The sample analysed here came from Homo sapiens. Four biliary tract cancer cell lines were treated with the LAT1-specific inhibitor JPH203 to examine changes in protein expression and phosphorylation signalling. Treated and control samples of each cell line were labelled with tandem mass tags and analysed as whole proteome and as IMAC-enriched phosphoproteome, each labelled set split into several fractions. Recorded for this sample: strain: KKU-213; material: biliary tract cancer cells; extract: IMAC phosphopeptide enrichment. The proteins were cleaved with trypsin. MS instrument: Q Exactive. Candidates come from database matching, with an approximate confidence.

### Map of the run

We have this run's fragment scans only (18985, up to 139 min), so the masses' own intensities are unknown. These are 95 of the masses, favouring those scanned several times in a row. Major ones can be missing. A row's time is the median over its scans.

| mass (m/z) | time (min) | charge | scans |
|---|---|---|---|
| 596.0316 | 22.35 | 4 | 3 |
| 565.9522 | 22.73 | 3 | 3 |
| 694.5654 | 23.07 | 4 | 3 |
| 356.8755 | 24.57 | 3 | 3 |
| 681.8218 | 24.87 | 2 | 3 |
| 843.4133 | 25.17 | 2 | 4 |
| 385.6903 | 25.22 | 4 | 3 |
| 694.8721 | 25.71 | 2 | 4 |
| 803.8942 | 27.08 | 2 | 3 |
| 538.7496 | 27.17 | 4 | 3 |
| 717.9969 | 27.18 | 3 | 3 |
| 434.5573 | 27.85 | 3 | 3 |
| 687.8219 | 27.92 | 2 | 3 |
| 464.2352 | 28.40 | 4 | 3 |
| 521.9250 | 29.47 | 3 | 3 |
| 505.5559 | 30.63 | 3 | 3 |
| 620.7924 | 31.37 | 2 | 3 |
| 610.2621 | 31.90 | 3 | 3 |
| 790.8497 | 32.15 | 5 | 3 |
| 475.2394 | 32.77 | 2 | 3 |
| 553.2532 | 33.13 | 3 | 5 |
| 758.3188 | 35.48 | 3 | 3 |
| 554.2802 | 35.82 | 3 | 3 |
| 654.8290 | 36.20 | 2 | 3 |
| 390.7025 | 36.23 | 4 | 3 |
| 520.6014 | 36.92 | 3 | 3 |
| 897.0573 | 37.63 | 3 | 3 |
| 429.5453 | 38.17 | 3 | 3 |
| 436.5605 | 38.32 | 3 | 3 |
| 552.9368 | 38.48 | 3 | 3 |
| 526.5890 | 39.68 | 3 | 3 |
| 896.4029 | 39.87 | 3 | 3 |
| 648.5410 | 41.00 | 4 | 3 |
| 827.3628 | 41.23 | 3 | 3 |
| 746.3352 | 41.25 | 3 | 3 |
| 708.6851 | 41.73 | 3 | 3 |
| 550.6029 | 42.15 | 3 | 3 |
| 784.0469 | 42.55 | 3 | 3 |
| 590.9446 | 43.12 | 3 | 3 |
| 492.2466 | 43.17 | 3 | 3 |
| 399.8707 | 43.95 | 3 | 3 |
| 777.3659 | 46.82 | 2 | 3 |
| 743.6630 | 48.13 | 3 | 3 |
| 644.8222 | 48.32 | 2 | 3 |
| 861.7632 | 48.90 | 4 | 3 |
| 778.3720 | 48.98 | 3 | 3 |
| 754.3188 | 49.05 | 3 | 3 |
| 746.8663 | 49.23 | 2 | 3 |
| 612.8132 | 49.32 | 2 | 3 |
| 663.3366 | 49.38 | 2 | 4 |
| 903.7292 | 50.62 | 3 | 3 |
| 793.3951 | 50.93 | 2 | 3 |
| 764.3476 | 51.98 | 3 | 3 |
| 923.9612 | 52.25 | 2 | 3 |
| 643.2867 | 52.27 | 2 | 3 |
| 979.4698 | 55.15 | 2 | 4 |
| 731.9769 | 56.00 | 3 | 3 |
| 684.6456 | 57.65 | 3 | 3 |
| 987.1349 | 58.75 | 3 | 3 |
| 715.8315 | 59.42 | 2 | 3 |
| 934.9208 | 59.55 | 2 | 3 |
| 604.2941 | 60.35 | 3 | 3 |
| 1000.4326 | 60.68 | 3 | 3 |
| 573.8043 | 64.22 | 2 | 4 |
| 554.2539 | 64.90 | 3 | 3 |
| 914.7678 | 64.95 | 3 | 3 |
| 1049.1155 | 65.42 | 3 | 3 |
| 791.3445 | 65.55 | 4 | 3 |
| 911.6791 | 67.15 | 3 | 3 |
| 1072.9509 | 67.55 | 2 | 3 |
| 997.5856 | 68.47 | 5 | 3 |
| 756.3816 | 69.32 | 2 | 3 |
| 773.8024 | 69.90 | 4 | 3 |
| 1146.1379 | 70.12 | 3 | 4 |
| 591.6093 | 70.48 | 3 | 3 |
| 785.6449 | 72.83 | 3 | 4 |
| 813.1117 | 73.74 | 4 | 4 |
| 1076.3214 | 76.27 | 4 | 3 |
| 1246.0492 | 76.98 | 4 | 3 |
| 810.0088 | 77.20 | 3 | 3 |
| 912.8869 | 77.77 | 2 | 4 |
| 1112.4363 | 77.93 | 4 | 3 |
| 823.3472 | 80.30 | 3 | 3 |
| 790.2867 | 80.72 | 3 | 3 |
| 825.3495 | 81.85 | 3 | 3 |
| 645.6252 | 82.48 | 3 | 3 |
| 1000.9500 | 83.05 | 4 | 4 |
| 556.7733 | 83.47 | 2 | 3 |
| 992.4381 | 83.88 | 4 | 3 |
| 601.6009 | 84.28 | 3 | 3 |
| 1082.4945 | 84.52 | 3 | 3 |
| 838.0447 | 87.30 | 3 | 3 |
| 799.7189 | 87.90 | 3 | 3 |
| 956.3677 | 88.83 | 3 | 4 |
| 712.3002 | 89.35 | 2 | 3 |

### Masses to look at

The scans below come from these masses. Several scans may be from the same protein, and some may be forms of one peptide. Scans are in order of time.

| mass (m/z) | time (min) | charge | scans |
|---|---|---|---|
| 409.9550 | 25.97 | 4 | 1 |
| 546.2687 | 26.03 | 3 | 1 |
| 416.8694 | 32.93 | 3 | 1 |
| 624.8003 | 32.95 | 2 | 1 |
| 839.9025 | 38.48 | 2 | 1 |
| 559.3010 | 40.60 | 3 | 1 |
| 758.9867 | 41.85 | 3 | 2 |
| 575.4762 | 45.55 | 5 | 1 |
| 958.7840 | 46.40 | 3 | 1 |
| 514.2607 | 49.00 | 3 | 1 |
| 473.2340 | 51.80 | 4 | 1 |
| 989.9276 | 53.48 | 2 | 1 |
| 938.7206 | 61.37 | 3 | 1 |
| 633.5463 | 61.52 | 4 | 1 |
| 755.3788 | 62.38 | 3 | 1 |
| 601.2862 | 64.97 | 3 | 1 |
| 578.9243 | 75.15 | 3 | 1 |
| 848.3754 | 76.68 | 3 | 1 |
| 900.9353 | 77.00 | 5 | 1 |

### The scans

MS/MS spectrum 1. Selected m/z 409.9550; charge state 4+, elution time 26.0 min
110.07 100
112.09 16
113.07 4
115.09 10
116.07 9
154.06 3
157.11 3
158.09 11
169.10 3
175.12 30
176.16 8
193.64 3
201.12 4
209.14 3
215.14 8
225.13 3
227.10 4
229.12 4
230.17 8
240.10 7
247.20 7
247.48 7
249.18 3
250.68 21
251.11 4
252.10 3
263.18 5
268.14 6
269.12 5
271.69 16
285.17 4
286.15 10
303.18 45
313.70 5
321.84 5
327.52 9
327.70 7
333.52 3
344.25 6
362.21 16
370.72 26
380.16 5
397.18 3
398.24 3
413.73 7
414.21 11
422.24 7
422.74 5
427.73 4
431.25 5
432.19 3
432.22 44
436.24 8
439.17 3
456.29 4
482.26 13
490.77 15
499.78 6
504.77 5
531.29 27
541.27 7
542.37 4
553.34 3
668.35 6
Rank 1: [TMT6plex]-RRES[Phospho]MHVEQR
Match probability: 99%
Source protein: Calpain-15 (CAPN15, O75808)
Fragment ions: 110.07 = imm(H), 112.09 = imm(R-NH3), 157.11 = y1-H2O, 158.09 = y1-NH3, 175.12 = y1, 193.64 = b1++, 201.12 = internal VE-CO, 229.12 = internal VE, 230.17 = tag ion, 263.18 = b2-NH3++, 271.69 = b2++, 285.17 = y2-H2O, 286.15 = y2-NH3, 303.18 = y2, 327.70 = b3-NH3++, 370.72 = b4-H3PO4++, 414.21 = y3-H2O, 432.22 = y3, 436.24 = b5-H3PO4++, 504.77 = b6-H3PO4++, 531.29 = y4, 542.37 = b2, 668.35 = y5

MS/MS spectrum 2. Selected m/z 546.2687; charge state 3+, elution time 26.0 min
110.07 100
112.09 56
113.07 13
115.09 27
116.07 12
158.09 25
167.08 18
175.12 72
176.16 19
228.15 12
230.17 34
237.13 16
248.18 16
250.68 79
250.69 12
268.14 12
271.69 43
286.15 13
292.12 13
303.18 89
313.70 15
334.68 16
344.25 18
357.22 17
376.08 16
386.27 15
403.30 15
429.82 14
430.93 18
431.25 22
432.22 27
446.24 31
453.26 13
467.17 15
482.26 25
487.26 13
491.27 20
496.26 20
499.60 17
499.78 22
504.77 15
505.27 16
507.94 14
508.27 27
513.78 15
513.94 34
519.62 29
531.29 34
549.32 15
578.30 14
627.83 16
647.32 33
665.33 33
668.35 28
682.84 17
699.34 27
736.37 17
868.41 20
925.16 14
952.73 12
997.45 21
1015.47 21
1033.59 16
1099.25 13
Same neutral mass as scan 1, in a different charge state and at about the same time. The peaks in common include that scan's b2++, y1, y2, y3, y4 and y5.
Rank 1: [TMT6plex]-RRES[Phospho]MHVEQR
Match probability: 99%
Source protein: Calpain-15 (CAPN15, O75808)
Fragment ions: 110.07 = imm(H), 112.09 = imm(R-NH3), 158.09 = y1-NH3, 175.12 = y1, 230.17 = tag ion, 271.69 = b2++, 286.15 = y2-NH3, 303.18 = y2, 334.68 = y5++, 386.27 = b1, 432.22 = y3, 504.77 = b6-H3PO4++, 531.29 = y4, 668.35 = y5, 868.41 = y7-H3PO4, 997.45 = y8-H3PO4

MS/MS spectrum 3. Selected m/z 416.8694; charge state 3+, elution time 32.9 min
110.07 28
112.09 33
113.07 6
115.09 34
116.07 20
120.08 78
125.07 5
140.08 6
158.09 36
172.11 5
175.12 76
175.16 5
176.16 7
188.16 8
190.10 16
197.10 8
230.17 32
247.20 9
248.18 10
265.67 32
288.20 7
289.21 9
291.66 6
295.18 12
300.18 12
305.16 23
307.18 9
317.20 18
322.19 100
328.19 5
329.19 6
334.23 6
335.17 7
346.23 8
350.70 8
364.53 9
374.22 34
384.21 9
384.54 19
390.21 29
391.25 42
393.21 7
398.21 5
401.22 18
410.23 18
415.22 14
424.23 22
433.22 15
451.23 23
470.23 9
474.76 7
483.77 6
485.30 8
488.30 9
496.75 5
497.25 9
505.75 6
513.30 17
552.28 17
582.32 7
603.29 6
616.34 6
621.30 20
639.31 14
Rank 1: [TMT6plex]-SGRS[Phospho]TEFR
Match probability: 95%
Source protein: Proliferation marker protein Ki-67 (MKI67, P46013)
Fragment ions: 112.09 = imm(R-NH3), 120.08 = imm(F), 158.09 = y1-NH3, 175.12 = y1, 230.17 = tag ion, 265.67 = b3++, 289.21 = a1, 300.18 = b4-H3PO4++, 305.16 = y2-NH3, 317.20 = b1, 322.19 = y2, 346.23 = a2, 350.70 = b5-H3PO4++, 374.22 = b2, 384.21 = p-H3PO4+++, 415.22 = b6-H3PO4++, 433.22 = y3-H2O, 451.23 = y3, 513.30 = b3-NH3, 552.28 = y4, 621.30 = y5-H3PO4

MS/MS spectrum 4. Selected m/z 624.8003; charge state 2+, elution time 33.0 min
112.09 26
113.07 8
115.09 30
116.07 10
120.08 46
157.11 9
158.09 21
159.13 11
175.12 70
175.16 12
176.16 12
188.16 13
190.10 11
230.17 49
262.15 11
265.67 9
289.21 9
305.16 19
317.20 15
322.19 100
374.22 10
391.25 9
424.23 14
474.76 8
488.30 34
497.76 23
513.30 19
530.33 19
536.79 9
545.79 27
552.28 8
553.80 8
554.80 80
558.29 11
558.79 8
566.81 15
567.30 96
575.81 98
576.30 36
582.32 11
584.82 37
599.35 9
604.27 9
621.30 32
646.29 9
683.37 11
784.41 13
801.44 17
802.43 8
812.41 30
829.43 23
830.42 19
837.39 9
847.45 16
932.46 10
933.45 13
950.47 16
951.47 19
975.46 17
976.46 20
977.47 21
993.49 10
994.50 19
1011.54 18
Same neutral mass as scan 3, at another charge and at about the same time. Recurring here: that scan's b1, b2, y1, y2 and y4.
Rank 1: [TMT6plex]-SGRS[Phospho]TEFR
Match probability: 98%
Source protein: Proliferation marker protein Ki-67 (MKI67, P46013)
Fragment ions: 112.09 = imm(R-NH3), 120.08 = imm(F), 157.11 = y1-H2O, 158.09 = y1-NH3, 175.12 = y1, 230.17 = tag ion, 289.21 = a1, 305.16 = y2-NH3, 317.20 = b1, 322.19 = y2, 374.22 = b2, 513.30 = b3-NH3, 530.33 = b3, 552.28 = y4, 575.81 = p-H3PO4++, 599.35 = b4-H3PO4, 621.30 = y5-H3PO4, 829.43 = b6-H3PO4

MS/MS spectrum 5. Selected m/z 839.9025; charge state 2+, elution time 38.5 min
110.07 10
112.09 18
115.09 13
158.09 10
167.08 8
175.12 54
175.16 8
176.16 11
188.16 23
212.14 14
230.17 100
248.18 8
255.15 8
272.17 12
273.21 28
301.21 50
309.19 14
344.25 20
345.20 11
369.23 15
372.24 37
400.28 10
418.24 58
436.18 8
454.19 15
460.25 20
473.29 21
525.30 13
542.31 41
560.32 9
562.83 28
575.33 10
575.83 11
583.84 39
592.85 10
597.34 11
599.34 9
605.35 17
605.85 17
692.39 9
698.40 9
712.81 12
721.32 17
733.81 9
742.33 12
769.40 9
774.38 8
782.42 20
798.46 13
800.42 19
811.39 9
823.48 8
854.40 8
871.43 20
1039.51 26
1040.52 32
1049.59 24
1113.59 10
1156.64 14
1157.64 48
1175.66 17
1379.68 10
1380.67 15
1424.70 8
Rank 1: [TMT6plex]-AATS[Phospho]PAPGPSDATAR
Match probability: 99%
Source protein: Zinc finger CCCH domain-containing protein 3 (ZC3H3, Q8IXZ2)
Fragment ions: 112.09 = imm(R-NH3), 158.09 = y1-NH3, 175.12 = y1, 230.17 = tag ion, 273.21 = a1, 301.21 = b1, 344.25 = a2, 372.24 = b2, 418.24 = y4, 454.19 = internal PGPSD, 473.29 = b3, 542.31 = b4-H3PO4, 774.38 = y8, 854.40 = y9-NH3, 871.43 = y9, 1039.51 = y11, 1040.52 = y11 iso1

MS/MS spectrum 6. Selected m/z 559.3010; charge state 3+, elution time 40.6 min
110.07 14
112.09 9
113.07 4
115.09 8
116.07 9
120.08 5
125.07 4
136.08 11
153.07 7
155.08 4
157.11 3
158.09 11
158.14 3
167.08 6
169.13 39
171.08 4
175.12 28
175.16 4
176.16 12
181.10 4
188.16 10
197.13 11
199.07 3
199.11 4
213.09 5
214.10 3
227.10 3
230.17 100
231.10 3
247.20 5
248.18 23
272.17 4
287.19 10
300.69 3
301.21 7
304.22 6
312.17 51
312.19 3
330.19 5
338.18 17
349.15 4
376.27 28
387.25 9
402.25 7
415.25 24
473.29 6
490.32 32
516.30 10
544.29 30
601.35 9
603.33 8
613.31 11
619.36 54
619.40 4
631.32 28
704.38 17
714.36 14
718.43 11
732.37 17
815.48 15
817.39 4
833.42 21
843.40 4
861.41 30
Rank 1: [TMT6plex]-GQESTEPVENK[TMT6plex]
Match probability: 99%
Source protein: Protein CASC3 (CASC3, O15234)
Fragment ions: 230.17 = tag ion, 287.19 = b1, 376.27 = y1, 387.25 = a2, 415.25 = b2, 473.29 = y2-NH3, 490.32 = y2, 516.30 = a3, 544.29 = b3, 601.35 = y3-H2O, 603.33 = a4, 613.31 = b4-H2O, 619.36 = y3, 631.32 = b4, 704.38 = a5, 714.36 = b5-H2O, 718.43 = y4, 732.37 = b5, 815.48 = y5, 833.42 = a6, 843.40 = b6-H2O, 861.41 = b6

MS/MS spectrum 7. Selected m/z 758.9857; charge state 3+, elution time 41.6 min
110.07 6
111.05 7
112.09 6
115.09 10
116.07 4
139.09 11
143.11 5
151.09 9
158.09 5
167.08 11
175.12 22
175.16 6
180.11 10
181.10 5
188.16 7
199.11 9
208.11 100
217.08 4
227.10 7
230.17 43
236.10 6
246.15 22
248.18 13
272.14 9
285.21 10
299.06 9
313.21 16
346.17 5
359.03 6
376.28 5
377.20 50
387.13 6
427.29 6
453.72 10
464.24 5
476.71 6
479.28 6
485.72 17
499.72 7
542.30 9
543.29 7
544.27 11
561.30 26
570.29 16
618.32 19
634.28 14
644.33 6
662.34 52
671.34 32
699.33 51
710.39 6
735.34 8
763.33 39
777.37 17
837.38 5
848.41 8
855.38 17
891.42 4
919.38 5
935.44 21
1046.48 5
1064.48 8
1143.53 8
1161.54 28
Rank 1: [TMT6plex]-M[Oxidation]PC[Carbamidomethyl]ESS[Phospho]PPESADTPTSTR
Match probability: 85%
Alternative assignments: [TMT6plex]-M[Oxidation]PC[Carbamidomethyl]ES[Phospho]SPPESADTPTSTR, 15%
The site of the modification is ambiguous.
Source protein: Proliferation marker protein Ki-67 (MKI67, P46013)
Fragment ions (first sequence): 112.09 = imm(R-NH3), 158.09 = y1-NH3, 175.12 = y1, 230.17 = tag ion, 272.14 = y5-H2O++, 346.17 = y3-NH3, 377.20 = b1, 387.13 = internal PC[Carbamidomethyl]E, 464.24 = y4, 543.29 = y5-H2O, 544.27 = y5-NH3, 561.30 = y5, 570.29 = b3-CH4SO, 634.28 = b3, 644.33 = y6-H2O, 662.34 = y6, 699.33 = b4-CH4SO, 735.34 = a4, 763.33 = b4, 777.37 = y7, 848.41 = y8, 919.38 = b6-H3PO4, 935.44 = y9, 1046.48 = y10-H2O, 1064.48 = y10, 1143.53 = y11-H2O, 1161.54 = y11

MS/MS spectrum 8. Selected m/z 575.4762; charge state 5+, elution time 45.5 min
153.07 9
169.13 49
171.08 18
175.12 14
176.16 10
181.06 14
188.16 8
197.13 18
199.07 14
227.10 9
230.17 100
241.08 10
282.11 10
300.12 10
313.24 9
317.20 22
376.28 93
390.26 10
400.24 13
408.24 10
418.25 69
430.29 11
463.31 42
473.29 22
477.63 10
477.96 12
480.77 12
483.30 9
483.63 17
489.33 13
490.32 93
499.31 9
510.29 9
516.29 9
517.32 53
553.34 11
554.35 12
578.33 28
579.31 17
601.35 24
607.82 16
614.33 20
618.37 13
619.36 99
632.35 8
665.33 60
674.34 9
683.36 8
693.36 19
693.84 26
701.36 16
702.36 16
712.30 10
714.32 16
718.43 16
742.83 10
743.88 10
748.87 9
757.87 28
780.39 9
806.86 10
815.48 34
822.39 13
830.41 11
Relative to scan 6, this peptide measures about 1197.46 Da heavier. Shared peaks include that scan's y1, y2, y3, y4 and y5.
Rank 1: [TMT6plex]-STVTGERQS[Phospho]GDGQESTEPVENK[TMT6plex]
Match probability: 98%
Source protein: Protein CASC3 (CASC3, O15234)
Fragment ions: 169.13 = internal PV-CO, 197.13 = internal PV, 227.10 = internal EP, 230.17 = tag ion, 317.20 = b1, 376.28 = y1, 390.26 = a2, 400.24 = b2-H2O, 408.24 = y5++, 418.25 = b2, 473.29 = y2-NH3, 480.77 = b7++, 489.33 = a3, 490.32 = y2, 499.31 = b3-H2O, 517.32 = b3, 579.31 = b9-H3PO4++, 601.35 = y3-H2O, 607.82 = b10-H3PO4++, 618.37 = b4, 619.36 = y3, 665.33 = b11-H3PO4++, 693.84 = b12-H3PO4++, 714.32 = b11++, 718.43 = y4, 742.83 = b12++, 757.87 = b13-H3PO4++, 806.86 = b13++, 815.48 = y5, 822.39 = b14-H3PO4++

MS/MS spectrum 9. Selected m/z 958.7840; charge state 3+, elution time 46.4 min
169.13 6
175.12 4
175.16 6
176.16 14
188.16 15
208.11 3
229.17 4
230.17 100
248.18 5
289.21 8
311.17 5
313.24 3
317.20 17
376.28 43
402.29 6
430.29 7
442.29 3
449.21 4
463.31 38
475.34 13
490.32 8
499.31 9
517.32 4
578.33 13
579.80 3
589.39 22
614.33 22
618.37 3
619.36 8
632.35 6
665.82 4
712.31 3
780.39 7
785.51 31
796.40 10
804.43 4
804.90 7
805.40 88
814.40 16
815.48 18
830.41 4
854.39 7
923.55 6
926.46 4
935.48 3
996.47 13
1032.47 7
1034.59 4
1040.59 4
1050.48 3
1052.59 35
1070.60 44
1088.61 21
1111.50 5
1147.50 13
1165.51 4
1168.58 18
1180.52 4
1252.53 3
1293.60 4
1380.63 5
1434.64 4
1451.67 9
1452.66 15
Rank 1: [TMT6plex]-STVTGERQSGDGQES[Phospho]TEPVENK[TMT6plex] as its M+1 isotope
Match probability: 45%
Alternative assignments: [TMT6plex]-STVTGERQSGDGQEST[Phospho]EPVENK[TMT6plex] as its M+1 isotope, 25%; [TMT6plex]-STVTGERQS[Phospho]GDGQESTEPVENK[TMT6plex] as its M+1 isotope, 5%
The site of the modification is ambiguous.
Source protein: Protein CASC3 (CASC3, O15234), if the peptide is right
Fragment ions (first sequence): 230.17 = tag ion, 289.21 = a1, 317.20 = b1, 376.28 = y1, 490.32 = y2, 499.31 = b3-H2O, 517.32 = b3, 579.80 = b9-NH3++, 618.37 = b4, 619.36 = y3, 665.82 = b11-NH3++, 804.43 = b6, 815.48 = y5, 1451.67 = y10-H2O, 1452.66 = y10-H2O iso1

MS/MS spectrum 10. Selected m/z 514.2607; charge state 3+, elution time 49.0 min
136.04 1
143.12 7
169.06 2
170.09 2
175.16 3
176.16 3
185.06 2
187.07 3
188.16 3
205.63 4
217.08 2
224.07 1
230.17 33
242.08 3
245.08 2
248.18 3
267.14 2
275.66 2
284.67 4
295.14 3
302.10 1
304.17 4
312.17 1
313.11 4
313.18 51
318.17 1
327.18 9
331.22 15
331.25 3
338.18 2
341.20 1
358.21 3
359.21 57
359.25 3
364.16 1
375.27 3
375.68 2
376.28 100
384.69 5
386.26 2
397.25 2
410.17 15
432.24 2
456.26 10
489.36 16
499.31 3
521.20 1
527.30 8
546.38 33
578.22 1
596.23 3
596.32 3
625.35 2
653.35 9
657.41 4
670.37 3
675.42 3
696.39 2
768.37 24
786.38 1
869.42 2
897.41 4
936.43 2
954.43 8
Rank 1: [TMT6plex]-EPAS[Phospho]GDEGIK[TMT6plex]
Match probability: 99%
Source protein: Proliferation marker protein Ki-67 (MKI67, P46013)
Fragment ions: 169.06 = internal EG-H2O, 187.07 = internal EG, 217.08 = internal DE-CO, 230.17 = tag ion, 245.08 = internal DE, 302.10 = internal GDE, 331.22 = a1, 359.21 = b1, 359.25 = y1-NH3, 376.28 = y1, 456.26 = b2, 489.36 = y2, 499.31 = a3, 527.30 = b3, 546.38 = y3, 596.32 = b4-H3PO4, 653.35 = b5-H3PO4, 657.41 = y4-H2O, 675.42 = y4, 768.37 = b6-H3PO4, 897.41 = b7-H3PO4, 954.43 = b8-H3PO4

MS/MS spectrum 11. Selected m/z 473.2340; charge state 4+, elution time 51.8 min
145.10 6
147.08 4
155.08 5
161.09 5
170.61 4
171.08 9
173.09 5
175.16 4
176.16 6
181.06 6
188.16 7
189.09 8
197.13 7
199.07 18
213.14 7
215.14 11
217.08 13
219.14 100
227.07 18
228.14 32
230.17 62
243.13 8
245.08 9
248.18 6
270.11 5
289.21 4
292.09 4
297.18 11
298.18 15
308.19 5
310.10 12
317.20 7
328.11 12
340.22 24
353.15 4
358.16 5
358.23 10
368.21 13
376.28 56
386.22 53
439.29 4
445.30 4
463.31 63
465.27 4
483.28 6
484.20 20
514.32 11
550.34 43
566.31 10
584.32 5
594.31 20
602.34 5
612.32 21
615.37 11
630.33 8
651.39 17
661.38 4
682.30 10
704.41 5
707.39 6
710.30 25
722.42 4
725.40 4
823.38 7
Rank 1: [TMT6plex]-SS[Phospho]PELEDTATSSK[TMT6plex]
Match probability: 98%
Source protein: Proliferation marker protein Ki-67 (MKI67, P46013)
Fragment ions: 230.17 = tag ion, 289.21 = a1, 317.20 = b1, 358.16 = internal LED, 376.28 = y1, 386.22 = b2-H3PO4, 445.30 = y2-H2O, 463.31 = y2, 483.28 = b3-H3PO4, 484.20 = b2, 550.34 = y3, 612.32 = b4-H3PO4, 651.39 = y4, 682.30 = a4, 704.41 = y5-H2O, 710.30 = b4, 722.42 = y5, 725.40 = b5-H3PO4, 823.38 = b5

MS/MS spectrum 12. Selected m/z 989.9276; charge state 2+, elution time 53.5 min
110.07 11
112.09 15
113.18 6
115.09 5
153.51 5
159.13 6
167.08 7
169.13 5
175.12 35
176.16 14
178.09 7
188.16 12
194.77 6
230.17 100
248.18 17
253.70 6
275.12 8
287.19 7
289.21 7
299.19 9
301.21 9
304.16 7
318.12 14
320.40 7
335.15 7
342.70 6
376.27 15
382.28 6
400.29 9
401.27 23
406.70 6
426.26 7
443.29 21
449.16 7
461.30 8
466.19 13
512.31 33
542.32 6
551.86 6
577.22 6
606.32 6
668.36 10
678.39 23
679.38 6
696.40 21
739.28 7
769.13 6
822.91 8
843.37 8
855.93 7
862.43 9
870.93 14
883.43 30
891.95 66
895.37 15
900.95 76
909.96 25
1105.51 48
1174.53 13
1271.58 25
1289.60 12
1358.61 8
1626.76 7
Rank 1: [TMT6plex]-GRS[Phospho]PS[Phospho]PIGVGSEMC[Carbamidomethyl]R
Match probability: 99%
Source protein: Microtubule cross-linking factor 1 (MTCL1, Q9Y4B5)
Fragment ions: 112.09 = imm(R-NH3), 175.12 = y1, 230.17 = tag ion, 287.19 = b1, 318.12 = y2-NH3, 335.15 = y2, 426.26 = b2-NH3, 443.29 = b2, 449.16 = y3-NH3, 466.19 = y3, 512.31 = b3-H3PO4, 577.22 = y4-H2O, 739.28 = y6, 895.37 = y8, 1105.51 = y10, 1174.53 = y11-H3PO4, 1271.58 = y12-H3PO4

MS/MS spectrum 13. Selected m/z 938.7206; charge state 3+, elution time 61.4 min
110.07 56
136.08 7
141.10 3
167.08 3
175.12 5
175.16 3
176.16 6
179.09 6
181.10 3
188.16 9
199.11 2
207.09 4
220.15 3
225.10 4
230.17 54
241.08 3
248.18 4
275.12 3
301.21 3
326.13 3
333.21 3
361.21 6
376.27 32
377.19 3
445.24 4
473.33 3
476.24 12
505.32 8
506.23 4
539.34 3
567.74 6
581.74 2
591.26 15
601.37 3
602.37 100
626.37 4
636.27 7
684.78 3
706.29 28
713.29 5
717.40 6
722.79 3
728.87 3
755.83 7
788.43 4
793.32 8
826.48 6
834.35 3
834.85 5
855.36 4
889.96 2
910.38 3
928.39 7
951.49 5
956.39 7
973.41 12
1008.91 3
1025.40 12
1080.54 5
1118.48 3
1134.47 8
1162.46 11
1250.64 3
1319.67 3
Rank 1: [TMT6plex]-MDDDSYS[Phospho]HHS[Phospho]GLEYADPEK[TMT6plex]
Match probability: 99%
Source protein: Caveolin-2 (CAV2, P51636)
Fragment ions: 110.07 = imm(H), 136.08 = imm(Y), 230.17 = tag ion, 275.12 = internal HH, 333.21 = a1, 361.21 = b1, 376.27 = y1, 476.24 = b2, 505.32 = y2, 581.74 = b8-H3PO4++, 591.26 = b3, 602.37 = y3, 706.29 = b4, 717.40 = y4, 728.87 = y11-H3PO4++, 788.43 = y5, 793.32 = b5, 928.39 = a6, 951.49 = y6, 956.39 = b6, 1025.40 = b7-H3PO4, 1080.54 = y7, 1162.46 = b8-H3PO4, 1250.64 = y9, 1319.67 = y10-H3PO4

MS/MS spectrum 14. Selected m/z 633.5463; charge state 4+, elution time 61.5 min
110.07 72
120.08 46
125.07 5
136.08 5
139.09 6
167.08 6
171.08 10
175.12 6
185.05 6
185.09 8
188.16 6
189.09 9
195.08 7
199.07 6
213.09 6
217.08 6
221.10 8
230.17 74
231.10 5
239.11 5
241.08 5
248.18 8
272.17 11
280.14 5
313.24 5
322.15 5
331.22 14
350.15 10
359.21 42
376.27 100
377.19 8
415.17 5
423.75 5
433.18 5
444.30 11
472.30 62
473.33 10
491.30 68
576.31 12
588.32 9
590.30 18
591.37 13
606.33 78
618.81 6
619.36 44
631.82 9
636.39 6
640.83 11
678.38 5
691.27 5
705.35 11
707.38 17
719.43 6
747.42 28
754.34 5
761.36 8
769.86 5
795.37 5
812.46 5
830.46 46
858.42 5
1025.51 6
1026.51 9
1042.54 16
Rank 1: [TMT6plex]-ELFQT[Phospho]PDHTEESTTDDK[TMT6plex]
Match probability: 99%
Source protein: Proliferation marker protein Ki-67 (MKI67, P46013)
Fragment ions: 110.07 = imm(H), 120.08 = imm(F), 171.08 = internal ST-H2O, 185.09 = internal PD-CO, 189.09 = internal ST, 199.07 = internal ES-H2O, 213.09 = internal PD, 217.08 = internal ES, 221.10 = internal HT-H2O, 230.17 = tag ion, 231.10 = internal TE, 239.11 = internal HT, 331.22 = a1, 350.15 = internal PDH, 359.21 = b1, 376.27 = y1, 444.30 = a2, 472.30 = b2, 491.30 = y2, 588.32 = y3-H2O, 590.30 = b8-H3PO4++, 591.37 = a3, 606.33 = y3, 619.36 = b3, 640.83 = b9-H3PO4++, 705.35 = b10-H3PO4++, 707.38 = y4, 719.43 = a4, 747.42 = b4, 754.34 = b10++, 769.86 = b11-H3PO4++, 830.46 = b5-H3PO4, 1042.54 = b7-H3PO4

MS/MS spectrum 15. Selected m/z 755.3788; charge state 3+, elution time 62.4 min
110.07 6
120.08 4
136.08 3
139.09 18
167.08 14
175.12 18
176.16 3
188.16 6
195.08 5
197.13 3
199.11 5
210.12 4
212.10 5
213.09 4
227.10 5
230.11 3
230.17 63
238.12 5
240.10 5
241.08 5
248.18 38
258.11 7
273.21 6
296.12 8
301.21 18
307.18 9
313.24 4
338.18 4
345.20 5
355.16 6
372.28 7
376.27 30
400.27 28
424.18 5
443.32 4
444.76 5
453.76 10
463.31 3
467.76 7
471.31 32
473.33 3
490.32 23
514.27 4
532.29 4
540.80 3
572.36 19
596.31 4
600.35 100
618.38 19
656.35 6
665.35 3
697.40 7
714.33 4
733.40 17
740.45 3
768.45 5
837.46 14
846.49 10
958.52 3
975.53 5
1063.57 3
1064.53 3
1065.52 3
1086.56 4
Rank 1: [TMT6plex]-AVAEPAS[Phospho]PEQELDQNK[TMT6plex]
Match probability: 99%
Source protein: Proliferation marker protein Ki-67 (MKI67, P46013)
Fragment ions: 199.11 = internal EP-CO, 227.10 = internal EP, 230.11 = internal EQ-CO, 230.17 = tag ion, 240.10 = internal EQ-H2O, 258.11 = internal EQ, 273.21 = a1, 301.21 = b1, 355.16 = internal PEQ, 372.28 = a2, 376.27 = y1, 400.27 = b2, 443.32 = a3, 471.31 = b3, 490.32 = y2, 572.36 = a4, 600.35 = b4, 618.38 = y3, 665.35 = y9++, 697.40 = b5, 733.40 = y4, 740.45 = a6, 768.45 = b6, 837.46 = b7-H3PO4, 846.49 = y5, 975.53 = y6, 1063.57 = b9-H3PO4, 1086.56 = y7-NH3

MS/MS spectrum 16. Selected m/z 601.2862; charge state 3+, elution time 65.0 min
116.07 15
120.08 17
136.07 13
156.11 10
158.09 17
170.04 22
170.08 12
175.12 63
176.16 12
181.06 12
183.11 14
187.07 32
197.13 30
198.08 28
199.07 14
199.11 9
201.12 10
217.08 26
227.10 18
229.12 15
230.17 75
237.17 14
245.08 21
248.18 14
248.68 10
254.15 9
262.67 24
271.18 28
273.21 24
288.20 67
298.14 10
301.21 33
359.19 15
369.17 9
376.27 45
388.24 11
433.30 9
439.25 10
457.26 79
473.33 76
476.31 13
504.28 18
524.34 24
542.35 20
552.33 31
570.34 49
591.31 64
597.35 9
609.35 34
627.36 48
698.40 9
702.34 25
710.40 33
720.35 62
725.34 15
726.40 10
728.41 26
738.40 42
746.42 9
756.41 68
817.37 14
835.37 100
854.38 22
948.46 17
Rank 1: [TMT6plex]-ASS[Phospho]LGEIDESSELR
Match probability: 98%
Source protein: Serine/threonine-protein kinase N2 (PKN2, Q16513)
Fragment ions: 158.09 = y1-NH3, 175.12 = y1, 187.07 = internal GE, 199.07 = internal ES-H2O, 201.12 = internal ID-CO, 217.08 = internal ES, 229.12 = internal ID, 230.17 = tag ion, 245.08 = internal DE, 271.18 = y2-NH3, 273.21 = a1, 288.20 = y2, 301.21 = b1, 388.24 = b2, 457.26 = b3-H3PO4, 504.28 = y4, 570.34 = b4-H3PO4, 591.31 = y5, 627.36 = b5-H3PO4, 702.34 = y6-H2O, 720.35 = y6, 725.34 = b5, 756.41 = b6-H3PO4, 817.37 = y7-H2O, 835.37 = y7, 854.38 = b6, 948.46 = y8

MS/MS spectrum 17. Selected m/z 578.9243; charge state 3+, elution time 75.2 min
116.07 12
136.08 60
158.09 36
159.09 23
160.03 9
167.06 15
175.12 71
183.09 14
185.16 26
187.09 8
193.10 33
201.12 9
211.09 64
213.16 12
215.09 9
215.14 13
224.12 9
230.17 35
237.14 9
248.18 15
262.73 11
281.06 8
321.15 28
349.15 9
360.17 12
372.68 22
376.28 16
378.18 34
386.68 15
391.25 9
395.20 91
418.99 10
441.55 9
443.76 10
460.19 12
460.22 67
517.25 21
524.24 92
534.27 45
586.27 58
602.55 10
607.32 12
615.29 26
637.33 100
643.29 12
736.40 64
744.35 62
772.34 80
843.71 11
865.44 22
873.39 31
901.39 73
Rank 1: [TMT6plex]-DDGS[Phospho]WEVIEGYR
Match probability: 99%
Source protein: Glutamate dehydrogenase 2, mitochondrial (GLUD2, P49448) (or a close relative)
Fragment ions: 136.08 = imm(Y), 158.09 = y1-NH3, 159.09 = imm(W), 175.12 = y1, 185.16 = internal VI-CO, 213.16 = internal VI, 230.17 = tag ion, 321.15 = y2-NH3, 378.18 = y3-NH3, 395.20 = y3, 460.22 = b2, 517.25 = b3, 524.24 = y4, 586.27 = b4-H3PO4, 637.33 = y5, 736.40 = y6, 772.34 = b5-H3PO4, 865.44 = y7, 901.39 = b6-H3PO4

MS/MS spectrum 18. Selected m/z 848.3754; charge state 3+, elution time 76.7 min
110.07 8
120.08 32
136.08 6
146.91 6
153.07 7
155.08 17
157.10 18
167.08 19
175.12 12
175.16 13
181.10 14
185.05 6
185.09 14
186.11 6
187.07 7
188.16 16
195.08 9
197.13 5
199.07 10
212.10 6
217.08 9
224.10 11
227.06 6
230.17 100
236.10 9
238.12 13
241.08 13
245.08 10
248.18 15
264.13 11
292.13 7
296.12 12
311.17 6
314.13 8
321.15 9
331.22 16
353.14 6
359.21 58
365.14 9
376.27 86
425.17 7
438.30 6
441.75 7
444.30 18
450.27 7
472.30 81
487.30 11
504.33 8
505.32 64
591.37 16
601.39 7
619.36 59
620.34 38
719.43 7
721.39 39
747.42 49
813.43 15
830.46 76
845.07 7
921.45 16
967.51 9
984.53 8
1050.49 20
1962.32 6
Rank 1: [TMT6plex]-ELFQT[Phospho]PGPSEES[Phospho]MTDEK[TMT6plex]
Match probability: 95%
Source protein: Proliferation marker protein Ki-67 (MKI67, P46013)
Fragment ions: 120.08 = imm(F), 155.08 = internal PG, 157.10 = internal PS-CO, 167.08 = internal PS-H2O, 185.09 = internal PS, 199.07 = internal SE-H2O, 217.08 = internal SE, 227.06 = internal DE-H2O, 230.17 = tag ion, 245.08 = internal DE, 296.12 = internal PSE-H2O, 314.13 = internal PSE, 331.22 = a1, 359.21 = b1, 376.27 = y1, 444.30 = a2, 472.30 = b2, 487.30 = y2-H2O, 505.32 = y2, 591.37 = a3, 619.36 = b3, 620.34 = y3, 719.43 = a4, 721.39 = y4, 747.42 = b4, 830.46 = b5-H3PO4, 921.45 = y6-H3PO4, 984.53 = b7-H3PO4, 1050.49 = y7-H3PO4

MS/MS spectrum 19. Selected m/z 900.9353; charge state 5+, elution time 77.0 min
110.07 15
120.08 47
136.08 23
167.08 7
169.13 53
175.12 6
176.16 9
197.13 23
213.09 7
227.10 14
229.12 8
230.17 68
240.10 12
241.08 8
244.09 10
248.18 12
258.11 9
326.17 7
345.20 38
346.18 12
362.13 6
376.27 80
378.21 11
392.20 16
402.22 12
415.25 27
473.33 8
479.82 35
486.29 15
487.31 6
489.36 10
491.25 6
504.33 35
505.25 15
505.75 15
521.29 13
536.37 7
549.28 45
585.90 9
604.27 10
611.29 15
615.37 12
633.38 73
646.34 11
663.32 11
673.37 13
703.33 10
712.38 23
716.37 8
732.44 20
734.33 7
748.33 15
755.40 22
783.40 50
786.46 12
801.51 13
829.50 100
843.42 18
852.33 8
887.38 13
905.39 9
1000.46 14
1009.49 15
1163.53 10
Rank 1: no confident match

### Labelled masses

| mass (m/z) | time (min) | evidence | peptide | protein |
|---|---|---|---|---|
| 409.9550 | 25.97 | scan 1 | [TMT6plex]-RRES[Phospho]MHVEQR | CAPN15 |
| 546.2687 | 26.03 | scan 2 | [TMT6plex]-RRES[Phospho]MHVEQR | CAPN15 |
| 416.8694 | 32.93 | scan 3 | [TMT6plex]-SGRS[Phospho]TEFR | MKI67 |
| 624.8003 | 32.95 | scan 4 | [TMT6plex]-SGRS[Phospho]TEFR | MKI67 |
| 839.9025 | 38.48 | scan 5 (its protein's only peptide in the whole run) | [TMT6plex]-AATS[Phospho]PAPGPSDATAR | ZC3H3 (rests on one peptide) |
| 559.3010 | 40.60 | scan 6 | [TMT6plex]-GQESTEPVENK[TMT6plex] | CASC3 |
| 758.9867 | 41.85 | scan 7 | [TMT6plex]-M[Oxidation]PC[Carbamidomethyl]ESS[Phospho]PPESADTPTSTR (site uncertain) | MKI67 |
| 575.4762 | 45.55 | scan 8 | [TMT6plex]-STVTGERQS[Phospho]GDGQESTEPVENK[TMT6plex] | CASC3 |
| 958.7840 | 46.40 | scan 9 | [TMT6plex]-STVTGERQSGDGQES[Phospho]TEPVENK[TMT6plex] as its M+1 isotope (only a guess) | CASC3, if the peptide is right |
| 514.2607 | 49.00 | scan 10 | [TMT6plex]-EPAS[Phospho]GDEGIK[TMT6plex] | MKI67 |
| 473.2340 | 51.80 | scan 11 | [TMT6plex]-SS[Phospho]PELEDTATSSK[TMT6plex] | MKI67 |
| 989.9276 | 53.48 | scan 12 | [TMT6plex]-GRS[Phospho]PS[Phospho]PIGVGSEMC[Carbamidomethyl]R | MTCL1 |
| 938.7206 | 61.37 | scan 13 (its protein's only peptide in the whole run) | [TMT6plex]-MDDDSYS[Phospho]HHS[Phospho]GLEYADPEK[TMT6plex] | CAV2 (rests on one peptide) |
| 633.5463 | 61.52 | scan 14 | [TMT6plex]-ELFQT[Phospho]PDHTEESTTDDK[TMT6plex] | MKI67 |
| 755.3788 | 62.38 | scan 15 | [TMT6plex]-AVAEPAS[Phospho]PEQELDQNK[TMT6plex] | MKI67 |
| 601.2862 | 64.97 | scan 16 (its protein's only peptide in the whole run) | [TMT6plex]-ASS[Phospho]LGEIDESSELR | PKN2 (rests on one peptide) |
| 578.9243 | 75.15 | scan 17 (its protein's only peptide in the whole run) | [TMT6plex]-DDGS[Phospho]WEVIEGYR | GLUD2 (or a close relative) (rests on one peptide) |
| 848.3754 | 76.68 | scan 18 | [TMT6plex]-ELFQT[Phospho]PGPSEES[Phospho]MTDEK[TMT6plex] | MKI67 |
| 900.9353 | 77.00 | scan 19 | no label | - |

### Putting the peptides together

- Scans 3, 4, 7, 10, 11, 14, 15 and 18: 7 peptides of Proliferation marker protein Ki-67 (MKI67, P46013). These scans cover residues 302-317, 875-882, 1107-1123, 1371-1388, 2081-2097, 2635-2644 and 2827-2839 of its 3256 residues.
- Scans 6 and 8: 2 peptides of Protein CASC3 (CASC3, O15234). These scans cover residues 140-161 of its 703 residues. Scan 9 may belong here too.